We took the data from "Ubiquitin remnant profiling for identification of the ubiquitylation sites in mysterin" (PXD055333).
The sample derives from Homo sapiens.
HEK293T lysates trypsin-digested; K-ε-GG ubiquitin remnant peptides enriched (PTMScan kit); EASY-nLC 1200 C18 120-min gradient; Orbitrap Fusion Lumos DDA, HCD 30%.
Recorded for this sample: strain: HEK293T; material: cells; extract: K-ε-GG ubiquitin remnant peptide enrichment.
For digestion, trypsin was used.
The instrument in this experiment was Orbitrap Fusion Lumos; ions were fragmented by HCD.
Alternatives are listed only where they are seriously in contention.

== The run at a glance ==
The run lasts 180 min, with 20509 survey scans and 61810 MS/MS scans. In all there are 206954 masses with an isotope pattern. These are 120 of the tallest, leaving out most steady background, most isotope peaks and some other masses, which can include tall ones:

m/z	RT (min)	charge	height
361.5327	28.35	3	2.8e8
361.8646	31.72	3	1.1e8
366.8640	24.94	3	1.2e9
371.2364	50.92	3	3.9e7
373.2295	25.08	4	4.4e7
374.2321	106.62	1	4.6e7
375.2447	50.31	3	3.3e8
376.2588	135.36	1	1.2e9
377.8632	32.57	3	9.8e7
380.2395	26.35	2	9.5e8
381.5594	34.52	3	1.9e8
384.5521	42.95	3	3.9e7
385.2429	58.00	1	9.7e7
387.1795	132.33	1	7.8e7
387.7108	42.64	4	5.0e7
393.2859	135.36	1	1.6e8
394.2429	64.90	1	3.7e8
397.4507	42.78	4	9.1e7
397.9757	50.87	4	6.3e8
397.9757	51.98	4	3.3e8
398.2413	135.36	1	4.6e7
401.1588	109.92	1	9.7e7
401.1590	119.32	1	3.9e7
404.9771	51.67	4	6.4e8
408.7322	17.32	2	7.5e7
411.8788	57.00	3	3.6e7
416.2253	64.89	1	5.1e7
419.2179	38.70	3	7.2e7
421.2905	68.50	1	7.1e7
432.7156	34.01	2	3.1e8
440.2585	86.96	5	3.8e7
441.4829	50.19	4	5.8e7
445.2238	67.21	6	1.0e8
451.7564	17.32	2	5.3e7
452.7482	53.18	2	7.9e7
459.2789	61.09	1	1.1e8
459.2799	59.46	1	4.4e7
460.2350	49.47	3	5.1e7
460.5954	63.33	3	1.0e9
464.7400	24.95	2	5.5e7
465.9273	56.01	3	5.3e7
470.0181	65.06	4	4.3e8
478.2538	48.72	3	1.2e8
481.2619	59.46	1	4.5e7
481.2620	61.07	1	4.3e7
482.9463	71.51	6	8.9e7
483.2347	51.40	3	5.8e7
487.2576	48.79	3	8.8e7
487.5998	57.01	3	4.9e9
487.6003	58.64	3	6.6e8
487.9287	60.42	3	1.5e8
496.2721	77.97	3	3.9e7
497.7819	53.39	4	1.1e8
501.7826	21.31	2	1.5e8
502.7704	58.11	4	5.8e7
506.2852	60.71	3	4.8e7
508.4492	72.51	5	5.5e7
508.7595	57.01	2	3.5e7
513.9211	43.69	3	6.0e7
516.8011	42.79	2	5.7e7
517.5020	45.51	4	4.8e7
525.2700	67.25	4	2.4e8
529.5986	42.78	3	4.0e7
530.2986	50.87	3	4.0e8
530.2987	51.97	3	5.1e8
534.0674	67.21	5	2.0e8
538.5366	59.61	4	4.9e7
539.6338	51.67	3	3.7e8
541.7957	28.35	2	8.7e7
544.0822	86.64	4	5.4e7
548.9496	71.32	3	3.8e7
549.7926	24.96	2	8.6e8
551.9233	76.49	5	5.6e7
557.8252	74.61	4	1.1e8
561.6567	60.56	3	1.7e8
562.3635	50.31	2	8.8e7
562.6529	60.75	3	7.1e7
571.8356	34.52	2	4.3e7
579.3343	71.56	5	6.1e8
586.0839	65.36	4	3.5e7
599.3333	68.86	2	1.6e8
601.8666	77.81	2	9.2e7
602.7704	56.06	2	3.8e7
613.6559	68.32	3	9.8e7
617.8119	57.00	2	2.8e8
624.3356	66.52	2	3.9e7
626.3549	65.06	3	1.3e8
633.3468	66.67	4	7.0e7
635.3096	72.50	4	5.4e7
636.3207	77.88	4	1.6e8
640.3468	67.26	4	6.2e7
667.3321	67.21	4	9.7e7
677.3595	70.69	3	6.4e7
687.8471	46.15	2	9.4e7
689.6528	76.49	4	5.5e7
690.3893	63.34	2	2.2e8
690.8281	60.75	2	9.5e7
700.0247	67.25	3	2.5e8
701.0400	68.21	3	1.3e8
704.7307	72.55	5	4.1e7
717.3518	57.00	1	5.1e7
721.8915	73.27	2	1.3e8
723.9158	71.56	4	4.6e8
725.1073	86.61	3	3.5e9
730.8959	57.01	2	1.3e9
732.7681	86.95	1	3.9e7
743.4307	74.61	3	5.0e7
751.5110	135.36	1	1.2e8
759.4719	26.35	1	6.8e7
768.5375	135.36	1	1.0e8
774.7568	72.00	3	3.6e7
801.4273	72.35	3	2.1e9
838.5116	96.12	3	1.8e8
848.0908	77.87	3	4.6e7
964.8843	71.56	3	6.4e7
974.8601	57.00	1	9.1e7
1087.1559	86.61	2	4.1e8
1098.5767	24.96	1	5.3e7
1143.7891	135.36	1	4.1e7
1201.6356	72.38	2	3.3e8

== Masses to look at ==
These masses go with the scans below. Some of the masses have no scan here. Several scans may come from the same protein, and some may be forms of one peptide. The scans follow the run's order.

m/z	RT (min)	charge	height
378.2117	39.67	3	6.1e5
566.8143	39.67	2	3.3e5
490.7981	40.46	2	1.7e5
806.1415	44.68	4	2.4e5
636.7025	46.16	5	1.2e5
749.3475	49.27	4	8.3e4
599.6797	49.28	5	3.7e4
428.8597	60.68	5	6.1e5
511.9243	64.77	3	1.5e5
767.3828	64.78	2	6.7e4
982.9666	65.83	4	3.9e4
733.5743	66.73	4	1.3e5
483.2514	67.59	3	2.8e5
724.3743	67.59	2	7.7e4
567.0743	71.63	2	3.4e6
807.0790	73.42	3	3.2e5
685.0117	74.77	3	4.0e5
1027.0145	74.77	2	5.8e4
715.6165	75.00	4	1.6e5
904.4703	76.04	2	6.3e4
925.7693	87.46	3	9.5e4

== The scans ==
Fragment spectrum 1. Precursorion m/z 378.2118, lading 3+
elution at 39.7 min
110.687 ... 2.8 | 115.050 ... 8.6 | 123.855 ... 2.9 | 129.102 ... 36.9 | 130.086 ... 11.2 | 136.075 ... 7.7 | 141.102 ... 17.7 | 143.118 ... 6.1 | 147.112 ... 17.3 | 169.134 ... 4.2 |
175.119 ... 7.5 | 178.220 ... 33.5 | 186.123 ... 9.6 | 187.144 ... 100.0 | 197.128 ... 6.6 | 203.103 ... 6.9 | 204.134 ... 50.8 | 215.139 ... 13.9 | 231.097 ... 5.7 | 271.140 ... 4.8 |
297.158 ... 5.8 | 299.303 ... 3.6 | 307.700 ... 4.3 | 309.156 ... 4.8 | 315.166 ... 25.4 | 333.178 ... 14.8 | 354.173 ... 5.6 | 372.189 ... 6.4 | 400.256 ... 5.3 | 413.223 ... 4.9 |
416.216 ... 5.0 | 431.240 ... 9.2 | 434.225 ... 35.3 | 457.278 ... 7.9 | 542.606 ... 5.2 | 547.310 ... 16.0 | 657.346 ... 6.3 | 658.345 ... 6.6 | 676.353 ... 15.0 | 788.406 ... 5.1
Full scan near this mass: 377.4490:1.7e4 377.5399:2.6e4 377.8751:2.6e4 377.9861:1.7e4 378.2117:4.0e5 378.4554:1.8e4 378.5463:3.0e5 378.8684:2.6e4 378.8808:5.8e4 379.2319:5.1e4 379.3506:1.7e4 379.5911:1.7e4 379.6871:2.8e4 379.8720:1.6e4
Peaks accounted for:
  147.112 y1 +K
  204.134 y2 +G
  333.178 y3 +E
  434.225 y4 +T
  547.310 y5 +I
  676.353 y6 +E
  215.139 b2 +TL
  457.278 b3 +K[GG]
  129.102 y1-18
  130.086 y1-17
  186.123 y2-18
  315.166 y3-18
  416.216 y4-18
  658.345 y6-18
  197.128 b2-18
  187.144 a2
  203.103 int TE-28
  231.097 int TE
  372.189 int K[GG]E
Suggested sequence: TLK[GG]EITEGK (secure, 99%)

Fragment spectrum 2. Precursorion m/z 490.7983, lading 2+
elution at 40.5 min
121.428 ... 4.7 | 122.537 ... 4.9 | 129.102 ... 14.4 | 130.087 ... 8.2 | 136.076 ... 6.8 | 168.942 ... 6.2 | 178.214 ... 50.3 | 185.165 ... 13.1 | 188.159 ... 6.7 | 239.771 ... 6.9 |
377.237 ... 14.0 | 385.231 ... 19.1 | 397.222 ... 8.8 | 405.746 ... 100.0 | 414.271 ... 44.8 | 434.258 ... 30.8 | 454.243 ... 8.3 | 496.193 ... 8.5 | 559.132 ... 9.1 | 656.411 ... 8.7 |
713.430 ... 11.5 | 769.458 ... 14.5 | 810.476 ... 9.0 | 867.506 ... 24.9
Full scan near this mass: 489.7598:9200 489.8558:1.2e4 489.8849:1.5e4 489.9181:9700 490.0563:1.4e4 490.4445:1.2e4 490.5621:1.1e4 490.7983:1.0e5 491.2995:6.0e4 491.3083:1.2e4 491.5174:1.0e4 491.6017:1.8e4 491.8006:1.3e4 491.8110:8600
Peaks accounted for:
  414.271 y4
  656.411 y5 +K[GG]
  713.430 y6 +G
  405.746 y7(2+) +P
  867.506 y8 +G
  434.258 y8(2+)
  129.102 y1-18
  130.087 y1-17
  397.222 int PGK[GG]
  454.243 int GPGK[GG]
Suggested sequence: LGPGK[GG]PGLK (secure, 99%)

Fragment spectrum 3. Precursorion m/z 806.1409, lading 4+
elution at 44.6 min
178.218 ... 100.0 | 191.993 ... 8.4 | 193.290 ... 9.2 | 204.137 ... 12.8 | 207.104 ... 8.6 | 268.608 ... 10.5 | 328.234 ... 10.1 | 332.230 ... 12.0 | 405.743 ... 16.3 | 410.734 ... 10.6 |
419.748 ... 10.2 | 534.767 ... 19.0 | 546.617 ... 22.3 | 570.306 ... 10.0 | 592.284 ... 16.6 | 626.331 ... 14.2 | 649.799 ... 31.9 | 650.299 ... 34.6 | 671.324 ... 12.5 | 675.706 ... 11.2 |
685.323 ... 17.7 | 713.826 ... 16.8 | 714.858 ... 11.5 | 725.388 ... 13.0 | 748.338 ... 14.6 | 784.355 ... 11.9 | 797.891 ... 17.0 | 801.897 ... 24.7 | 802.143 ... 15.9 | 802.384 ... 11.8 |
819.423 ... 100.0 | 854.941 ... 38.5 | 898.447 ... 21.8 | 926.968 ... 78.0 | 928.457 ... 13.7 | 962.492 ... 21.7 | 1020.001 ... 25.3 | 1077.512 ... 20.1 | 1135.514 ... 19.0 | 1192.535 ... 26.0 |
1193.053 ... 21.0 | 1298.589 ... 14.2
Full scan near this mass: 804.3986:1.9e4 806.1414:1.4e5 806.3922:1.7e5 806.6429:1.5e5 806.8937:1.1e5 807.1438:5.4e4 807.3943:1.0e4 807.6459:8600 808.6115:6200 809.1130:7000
Peaks accounted for:
  204.137 y2 +GK
  332.230 y3 +K
  819.423 y14(2+)
  546.617 y14(3+)
  854.941 y15(2+) +A
  898.447 y16(2+) +S
  926.968 y17(2+) +G
  962.492 y18(2+) +A
  1020.001 y19(2+) +D
  1077.512 y20(2+) +D
  1192.535 y22(2+) +DD
  626.331 b5
  725.388 b6 +V
  419.748 b7(2+) +L
  534.767 b9(2+) +DD
  592.284 b10(2+) +D
  1298.589 b11 +D
  649.799 b11(2+)
  685.323 b12(2+) +A
  713.826 b13(2+) +G
  410.734 b7-18(2+)
  748.338 b14-18(2+)
  784.355 b15-17(2+)
  801.897 prec-17(4+)
  650.299 b11(2+) 13C
  802.143 prec-17(4+) 13C
Suggested sequence: RKPEDVLDDDDAGSAPLK[GG]SSGQHQNDKGK (favoured, 70%) or RKPEDVLDDDDAGSAPLKSSGQHQNDKGK[GG] (outside chance, 15%) or RKPEDVLDDDDAGSAPLKSSGQHQNDK[GG]GK (outside chance, 5%)
The fragments leave the site open.

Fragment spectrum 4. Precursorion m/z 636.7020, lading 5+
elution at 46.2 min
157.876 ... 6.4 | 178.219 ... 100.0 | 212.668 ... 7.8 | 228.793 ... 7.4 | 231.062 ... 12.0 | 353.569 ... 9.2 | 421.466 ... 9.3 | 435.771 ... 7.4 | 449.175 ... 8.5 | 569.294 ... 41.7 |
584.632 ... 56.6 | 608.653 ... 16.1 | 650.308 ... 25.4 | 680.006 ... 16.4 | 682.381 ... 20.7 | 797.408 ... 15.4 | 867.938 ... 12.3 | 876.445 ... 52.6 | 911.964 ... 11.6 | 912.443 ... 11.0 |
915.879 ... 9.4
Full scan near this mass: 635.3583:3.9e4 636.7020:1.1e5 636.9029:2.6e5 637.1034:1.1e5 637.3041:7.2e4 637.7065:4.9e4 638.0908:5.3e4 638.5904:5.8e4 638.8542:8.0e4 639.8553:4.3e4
Peaks accounted for:
  650.308 y11(2+)
  876.445 y14(2+) +PLK[GG]
  584.632 y14(3+)
  911.964 y15(2+) +A
  680.006 y18(3+) +AGS
  569.294 b5
  682.381 b6 +L
  797.408 b7 +D
  912.443 b8 +D
  867.938 y14-17(2+)
  231.062 int DD
Suggested sequence: KPEDVLDDDDAGSAPLK[GG]SSGQHQNDK[GG]GK (outside chance, 30%)

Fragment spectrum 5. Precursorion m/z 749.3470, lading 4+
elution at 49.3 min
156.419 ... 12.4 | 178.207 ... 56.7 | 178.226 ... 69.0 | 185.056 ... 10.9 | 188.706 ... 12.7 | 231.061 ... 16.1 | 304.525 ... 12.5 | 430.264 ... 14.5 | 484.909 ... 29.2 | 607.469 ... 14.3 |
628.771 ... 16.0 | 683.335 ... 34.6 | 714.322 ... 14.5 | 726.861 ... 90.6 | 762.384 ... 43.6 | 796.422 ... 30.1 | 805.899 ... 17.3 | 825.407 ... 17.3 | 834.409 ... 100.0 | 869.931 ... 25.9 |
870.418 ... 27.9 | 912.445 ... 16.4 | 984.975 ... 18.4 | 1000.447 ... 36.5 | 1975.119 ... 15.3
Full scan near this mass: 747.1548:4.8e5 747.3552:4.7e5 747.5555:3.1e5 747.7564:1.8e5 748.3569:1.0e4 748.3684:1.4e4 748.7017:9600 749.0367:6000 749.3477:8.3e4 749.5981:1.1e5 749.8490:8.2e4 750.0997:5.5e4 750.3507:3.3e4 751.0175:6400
Peaks accounted for:
  1000.447 y9
  726.861 y12(2+) +PLK[GG]
  484.909 y12(3+)
  762.384 y13(2+) +A
  805.899 y14(2+) +S
  834.409 y15(2+) +G
  869.931 y16(2+) +A
  683.335 b5
  796.422 b6 +L
  628.771 b10(2+)
  825.407 y15-18(2+)
  231.061 int DD
Suggested sequence: K[GG]PEDVLDDDDAGSAPLK[GG]SSGQHQNDK (outside chance, 30%)

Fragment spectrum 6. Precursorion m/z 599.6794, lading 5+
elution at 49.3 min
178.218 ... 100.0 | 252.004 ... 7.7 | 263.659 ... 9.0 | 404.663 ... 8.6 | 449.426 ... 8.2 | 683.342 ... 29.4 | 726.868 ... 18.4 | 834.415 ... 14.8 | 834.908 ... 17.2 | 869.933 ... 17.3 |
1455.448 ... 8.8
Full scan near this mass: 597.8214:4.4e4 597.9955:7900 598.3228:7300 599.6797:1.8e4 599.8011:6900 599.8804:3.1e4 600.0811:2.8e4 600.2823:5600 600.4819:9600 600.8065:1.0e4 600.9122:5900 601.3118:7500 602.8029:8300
Peaks accounted for:
  726.868 y12(2+)
  834.415 y15(2+) +GSA
  869.933 y16(2+) +A
  683.342 b5
Suggested sequence: K[GG]PEDVLDDDDAGSAPLK[GG]SSGQHQNDK (outside chance, 35%)

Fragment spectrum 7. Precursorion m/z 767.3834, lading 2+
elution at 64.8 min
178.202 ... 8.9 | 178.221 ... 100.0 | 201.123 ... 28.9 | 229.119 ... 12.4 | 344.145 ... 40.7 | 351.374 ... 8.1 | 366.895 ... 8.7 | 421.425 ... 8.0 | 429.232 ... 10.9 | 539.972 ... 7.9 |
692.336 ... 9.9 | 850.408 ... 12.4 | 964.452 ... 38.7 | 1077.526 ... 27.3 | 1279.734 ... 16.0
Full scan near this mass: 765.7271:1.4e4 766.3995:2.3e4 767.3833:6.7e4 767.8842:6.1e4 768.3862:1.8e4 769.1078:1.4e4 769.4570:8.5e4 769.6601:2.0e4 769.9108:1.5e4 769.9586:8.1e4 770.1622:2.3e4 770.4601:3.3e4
Peaks accounted for:
  692.336 y5
  850.408 y7 +SA
  964.452 y8 +N
  1077.526 y9 +L
  229.119 b2 +DI
  344.145 b3 +D
  201.123 a2
Suggested sequence: DIDILNSAGK[GG]MDK (probable, 90%) or DIDILNSAGKMDK[GG] (outside chance, 5%)
The fragments leave the site open.

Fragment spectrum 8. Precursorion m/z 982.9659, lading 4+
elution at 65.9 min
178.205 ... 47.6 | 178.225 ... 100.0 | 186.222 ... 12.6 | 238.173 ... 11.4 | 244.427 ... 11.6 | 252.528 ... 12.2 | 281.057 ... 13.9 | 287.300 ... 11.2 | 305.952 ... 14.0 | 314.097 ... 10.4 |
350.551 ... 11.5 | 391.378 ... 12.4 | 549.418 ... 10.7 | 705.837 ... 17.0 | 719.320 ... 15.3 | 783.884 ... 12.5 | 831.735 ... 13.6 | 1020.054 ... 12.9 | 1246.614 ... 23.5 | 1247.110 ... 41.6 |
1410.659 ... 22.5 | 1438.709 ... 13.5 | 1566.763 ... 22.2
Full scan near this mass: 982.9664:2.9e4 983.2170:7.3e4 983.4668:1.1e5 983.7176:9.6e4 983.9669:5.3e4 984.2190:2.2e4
Peaks accounted for:
  1410.659 y14
  705.837 y14(2+)
  1566.763 y16 +GV
  783.884 y16(2+)
  1246.614 y25(2+)
  719.320 b13(2+)
  1247.110 y25(2+) 13C
Suggested sequence: AGDSEQTLQNHQQPN[Deamidated]GGEPFLIGVSGGTASGK[GG]SSVC[Carbamidomethyl]AK (uncertain, 55%)

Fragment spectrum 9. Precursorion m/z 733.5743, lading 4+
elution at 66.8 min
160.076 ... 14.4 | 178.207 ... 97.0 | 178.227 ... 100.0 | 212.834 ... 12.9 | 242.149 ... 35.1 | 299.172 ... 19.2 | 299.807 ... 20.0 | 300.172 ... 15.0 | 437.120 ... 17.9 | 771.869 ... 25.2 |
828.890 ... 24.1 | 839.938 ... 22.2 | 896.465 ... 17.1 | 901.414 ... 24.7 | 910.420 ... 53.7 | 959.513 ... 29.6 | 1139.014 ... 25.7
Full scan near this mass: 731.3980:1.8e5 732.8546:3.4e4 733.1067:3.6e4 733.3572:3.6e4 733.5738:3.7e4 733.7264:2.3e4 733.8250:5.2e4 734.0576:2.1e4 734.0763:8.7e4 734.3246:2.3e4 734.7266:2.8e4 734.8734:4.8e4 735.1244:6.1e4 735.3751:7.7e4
Peaks accounted for:
  771.869 y11(2+)
  828.890 y12(2+) +N
  910.420 y13(2+) +Y
  901.414 y13-18(2+)
Suggested sequence: NFTMDTESSVYNFEGEDYREK[GG]QK (uncertain, 45%) or NFTMDTESSVYNFEGEDYREKQK[GG] (outside chance, 15%)
The fragments leave the site open.

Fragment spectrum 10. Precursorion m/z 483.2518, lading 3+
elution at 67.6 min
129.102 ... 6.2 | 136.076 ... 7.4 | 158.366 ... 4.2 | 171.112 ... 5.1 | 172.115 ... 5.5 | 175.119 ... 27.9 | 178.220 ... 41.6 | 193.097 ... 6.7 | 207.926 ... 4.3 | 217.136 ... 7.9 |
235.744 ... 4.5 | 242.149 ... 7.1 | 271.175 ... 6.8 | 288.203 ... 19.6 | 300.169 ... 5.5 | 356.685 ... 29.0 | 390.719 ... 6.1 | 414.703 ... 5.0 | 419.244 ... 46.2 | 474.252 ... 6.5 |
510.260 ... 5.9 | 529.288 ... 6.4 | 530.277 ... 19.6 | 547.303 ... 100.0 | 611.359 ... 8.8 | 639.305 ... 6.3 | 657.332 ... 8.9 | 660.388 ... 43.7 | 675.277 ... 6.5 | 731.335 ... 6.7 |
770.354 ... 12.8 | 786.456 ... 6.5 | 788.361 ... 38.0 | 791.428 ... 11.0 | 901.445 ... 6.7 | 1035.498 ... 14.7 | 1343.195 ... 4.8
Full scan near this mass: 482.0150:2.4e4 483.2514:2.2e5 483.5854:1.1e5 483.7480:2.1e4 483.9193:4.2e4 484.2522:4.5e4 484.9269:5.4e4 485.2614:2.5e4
Peaks accounted for:
  175.119 y1 +R
  288.203 y2 +I
  419.244 y3 +M
  547.303 y4 +Q
  660.388 y5 +L
  791.428 y6 +M
  1035.498 y8 +DE
  171.112 b2 +IG
  788.361 b6
  901.445 b7 +L
  271.175 y2-17
  530.277 y4-17
  639.305 b5-18
  770.354 b6-18
  242.149 int LQ
  300.169 int GK[GG]
Suggested sequence: IGK[GG]DEMLQMIR (secure, 99%)

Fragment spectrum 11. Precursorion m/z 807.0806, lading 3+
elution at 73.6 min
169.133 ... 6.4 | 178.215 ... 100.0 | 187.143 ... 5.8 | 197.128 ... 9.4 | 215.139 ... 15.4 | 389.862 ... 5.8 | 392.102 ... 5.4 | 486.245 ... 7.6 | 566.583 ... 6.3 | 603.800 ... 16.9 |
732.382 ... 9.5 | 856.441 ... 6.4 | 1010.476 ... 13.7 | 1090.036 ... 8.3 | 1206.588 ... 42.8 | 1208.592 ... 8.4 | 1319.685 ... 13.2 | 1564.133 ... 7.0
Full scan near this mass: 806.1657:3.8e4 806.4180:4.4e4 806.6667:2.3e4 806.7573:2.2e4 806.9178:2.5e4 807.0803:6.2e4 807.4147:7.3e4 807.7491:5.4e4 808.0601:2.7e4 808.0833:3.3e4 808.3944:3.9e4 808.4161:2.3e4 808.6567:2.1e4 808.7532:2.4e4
Peaks accounted for:
  486.245 y4
  732.382 y6 +FV
  1010.476 y8 +YD
  1206.588 y10 +PV
  603.800 y10(2+)
  1319.685 y11 +I
  215.139 a2
  169.133 int PV-28
  197.128 int PV
Suggested sequence: EITEGK[GG]TVQIPVYDFVSHSR (probable, 90%)

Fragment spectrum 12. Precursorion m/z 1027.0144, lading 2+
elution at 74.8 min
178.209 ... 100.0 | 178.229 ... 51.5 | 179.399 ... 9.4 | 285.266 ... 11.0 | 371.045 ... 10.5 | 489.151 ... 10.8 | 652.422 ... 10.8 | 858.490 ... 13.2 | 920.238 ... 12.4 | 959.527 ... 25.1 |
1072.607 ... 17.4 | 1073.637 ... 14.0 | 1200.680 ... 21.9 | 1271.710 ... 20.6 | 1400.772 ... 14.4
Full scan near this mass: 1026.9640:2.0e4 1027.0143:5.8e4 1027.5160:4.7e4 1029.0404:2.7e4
Peaks accounted for:
  858.490 y6
  959.527 y7 +T
  1072.607 y8 +I
  1200.680 y9 +Q
  1271.710 y10 +A
  1400.772 y11 +E
Suggested sequence: DSISSYEAQITALK[GG]QER (probable, 90%)

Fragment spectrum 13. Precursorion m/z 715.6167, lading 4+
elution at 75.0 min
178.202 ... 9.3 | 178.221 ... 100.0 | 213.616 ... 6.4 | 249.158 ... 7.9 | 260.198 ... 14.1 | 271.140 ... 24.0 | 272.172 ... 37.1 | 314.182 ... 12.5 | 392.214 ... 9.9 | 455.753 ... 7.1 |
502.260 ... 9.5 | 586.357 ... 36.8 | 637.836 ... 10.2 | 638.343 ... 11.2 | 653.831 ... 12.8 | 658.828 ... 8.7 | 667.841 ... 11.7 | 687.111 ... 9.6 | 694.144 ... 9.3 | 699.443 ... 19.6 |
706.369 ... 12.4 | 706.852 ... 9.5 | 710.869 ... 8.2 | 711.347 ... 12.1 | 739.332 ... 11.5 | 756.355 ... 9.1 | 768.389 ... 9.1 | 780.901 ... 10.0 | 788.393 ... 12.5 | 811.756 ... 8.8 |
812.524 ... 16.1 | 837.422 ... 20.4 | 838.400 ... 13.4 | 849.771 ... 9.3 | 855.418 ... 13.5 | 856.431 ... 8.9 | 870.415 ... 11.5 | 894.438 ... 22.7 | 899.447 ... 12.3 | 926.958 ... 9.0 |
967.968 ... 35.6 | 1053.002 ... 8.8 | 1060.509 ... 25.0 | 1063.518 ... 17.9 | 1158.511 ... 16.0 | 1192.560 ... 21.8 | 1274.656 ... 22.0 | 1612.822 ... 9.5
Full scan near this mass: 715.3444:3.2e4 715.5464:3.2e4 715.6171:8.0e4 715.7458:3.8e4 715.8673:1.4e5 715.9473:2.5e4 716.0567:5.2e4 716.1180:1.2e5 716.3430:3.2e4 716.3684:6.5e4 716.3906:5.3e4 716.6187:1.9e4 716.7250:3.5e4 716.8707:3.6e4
Peaks accounted for:
  260.198 y2 +LK
  1274.656 y11
  637.836 y11(2+)
  706.369 y12(2+) +H
  837.422 y14(2+) +FD
  894.438 y15(2+) +N
  967.968 y16(2+) +F
  1060.509 y18(2+) +GQ
  314.182 b2 +AK[GG]
  899.447 b14(2+)
  658.828 b10-17(2+)
  711.347 prec-17(4+)
  638.343 y11(2+) 13C
Suggested sequence: AK[GG]ALK[GG]GQFNFDHPDAFDNELILK (uncertain, 40%)

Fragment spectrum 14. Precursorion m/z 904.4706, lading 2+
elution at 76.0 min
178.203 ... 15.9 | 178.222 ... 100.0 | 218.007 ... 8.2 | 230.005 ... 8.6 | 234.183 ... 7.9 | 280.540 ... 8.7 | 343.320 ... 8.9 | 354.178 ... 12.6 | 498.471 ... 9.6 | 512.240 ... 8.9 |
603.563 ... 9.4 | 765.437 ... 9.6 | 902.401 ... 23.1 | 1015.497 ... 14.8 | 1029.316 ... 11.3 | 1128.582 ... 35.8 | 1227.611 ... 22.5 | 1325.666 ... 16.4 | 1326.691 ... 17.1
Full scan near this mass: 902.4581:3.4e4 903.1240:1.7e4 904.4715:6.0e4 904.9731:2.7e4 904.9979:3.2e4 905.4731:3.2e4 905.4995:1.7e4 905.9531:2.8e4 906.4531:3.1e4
Peaks accounted for:
  902.401 y7
  1015.497 y8 +L
  1128.582 y9 +I
  1326.691 y11 +VV
  354.178 b2 +[Gln->pyro-Glu]-QK[GG]
Suggested sequence: [Gln->pyro-Glu]-QK[GG]QVVILSQDSFYR (probable, 90%)

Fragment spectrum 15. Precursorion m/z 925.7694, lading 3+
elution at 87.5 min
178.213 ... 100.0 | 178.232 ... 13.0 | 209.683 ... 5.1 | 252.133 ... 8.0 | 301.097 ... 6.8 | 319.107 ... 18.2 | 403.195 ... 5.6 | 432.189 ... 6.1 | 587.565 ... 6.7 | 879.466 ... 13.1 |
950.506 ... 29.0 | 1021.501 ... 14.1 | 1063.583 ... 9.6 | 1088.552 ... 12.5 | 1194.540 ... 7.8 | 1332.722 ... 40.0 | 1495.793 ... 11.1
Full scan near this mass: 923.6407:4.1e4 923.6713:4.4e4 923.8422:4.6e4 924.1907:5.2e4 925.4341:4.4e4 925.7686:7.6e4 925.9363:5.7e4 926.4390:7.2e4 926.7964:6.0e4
Peaks accounted for:
  879.466 y6
  950.506 y7 +A
  1063.583 y8 +I
  1332.722 y11 +PAT
  1495.793 y12 +Y
  319.107 b3 +C[Carbamidomethyl]SA
  432.189 b4 +I
  301.097 b3-18
Suggested sequence: C[Carbamidomethyl]SAIWSEDGC[Carbamidomethyl]IYPATIASIDFK[GG]R picked at isotope +1 (probable, 90%)

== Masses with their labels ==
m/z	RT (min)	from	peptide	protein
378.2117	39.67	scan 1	TLK[GG]EITEGK	UCK2
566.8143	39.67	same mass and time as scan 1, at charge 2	TLK[GG]EITEGK	UCK2
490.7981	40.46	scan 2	LGPGK[GG]PGLK	SMN1
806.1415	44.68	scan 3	RKPEDVLDDDDAGSAPLK[GG]SSGQHQNDKGK (site uncertain)	BSG
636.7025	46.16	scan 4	KPEDVLDDDDAGSAPLK[GG]SSGQHQNDK[GG]GK (only a guess)	BSG, if the peptide is right
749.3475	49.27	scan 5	K[GG]PEDVLDDDDAGSAPLK[GG]SSGQHQNDK (only a guess)	BSG, if the peptide is right
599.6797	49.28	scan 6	K[GG]PEDVLDDDDAGSAPLK[GG]SSGQHQNDK (only a guess)	BSG, if the peptide is right
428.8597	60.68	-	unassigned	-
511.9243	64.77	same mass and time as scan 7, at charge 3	DIDILNSAGK[GG]MDK (site uncertain)	SMARCA5
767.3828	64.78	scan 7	DIDILNSAGK[GG]MDK (site uncertain)	SMARCA5
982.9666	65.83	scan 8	AGDSEQTLQNHQQPN[Deamidated]GGEPFLIGVSGGTASGK[GG]SSVC[Carbamidomethyl]AK (uncertain)	UCK2, if the peptide is right
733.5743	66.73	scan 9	NFTMDTESSVYNFEGEDYREK[GG]QK (only a guess)	SMARCA5, if the peptide is right
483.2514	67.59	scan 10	IGK[GG]DEMLQMIR	SMARCA5
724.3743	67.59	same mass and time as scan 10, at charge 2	IGK[GG]DEMLQMIR	SMARCA5
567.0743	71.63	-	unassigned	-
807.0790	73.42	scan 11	EITEGK[GG]TVQIPVYDFVSHSR	UCK2
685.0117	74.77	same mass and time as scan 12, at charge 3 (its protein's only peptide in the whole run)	DSISSYEAQITALK[GG]QER	RABEP2 (rests on one peptide)
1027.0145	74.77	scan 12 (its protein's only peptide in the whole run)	DSISSYEAQITALK[GG]QER	RABEP2 (rests on one peptide)
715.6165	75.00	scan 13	AK[GG]ALK[GG]GQFNFDHPDAFDNELILK (only a guess)	UCK2, if the peptide is right
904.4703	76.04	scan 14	[Gln->pyro-Glu]-QK[GG]QVVILSQDSFYR	UCK2
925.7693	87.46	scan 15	C[Carbamidomethyl]SAIWSEDGC[Carbamidomethyl]IYPATIASIDFK[GG]R picked at isotope +1	SMN1

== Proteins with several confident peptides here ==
- Scans 1, 11 and 14: 3 peptides of Uridine-cytidine kinase 2 (UCK2, Q9BZX2). These scans cover residues 53-66 and 97-119 of its 261 residues. Scans 8 and 13 may belong here too.
- Scans 2 and 15: 2 peptides of Survival motor neuron protein (SMN1, Q16637). These scans cover residues 98-120 and 205-213 of its 294 residues.
- Scans 7 and 10: 2 peptides of SWI/SNF-related matrix-associated actin-dependent regulator of chromatin subfamily A member 5 (SMARCA5, O60264). These scans cover residues 431-443 and 645-655 of its 1052 residues. Scan 9 may belong here too.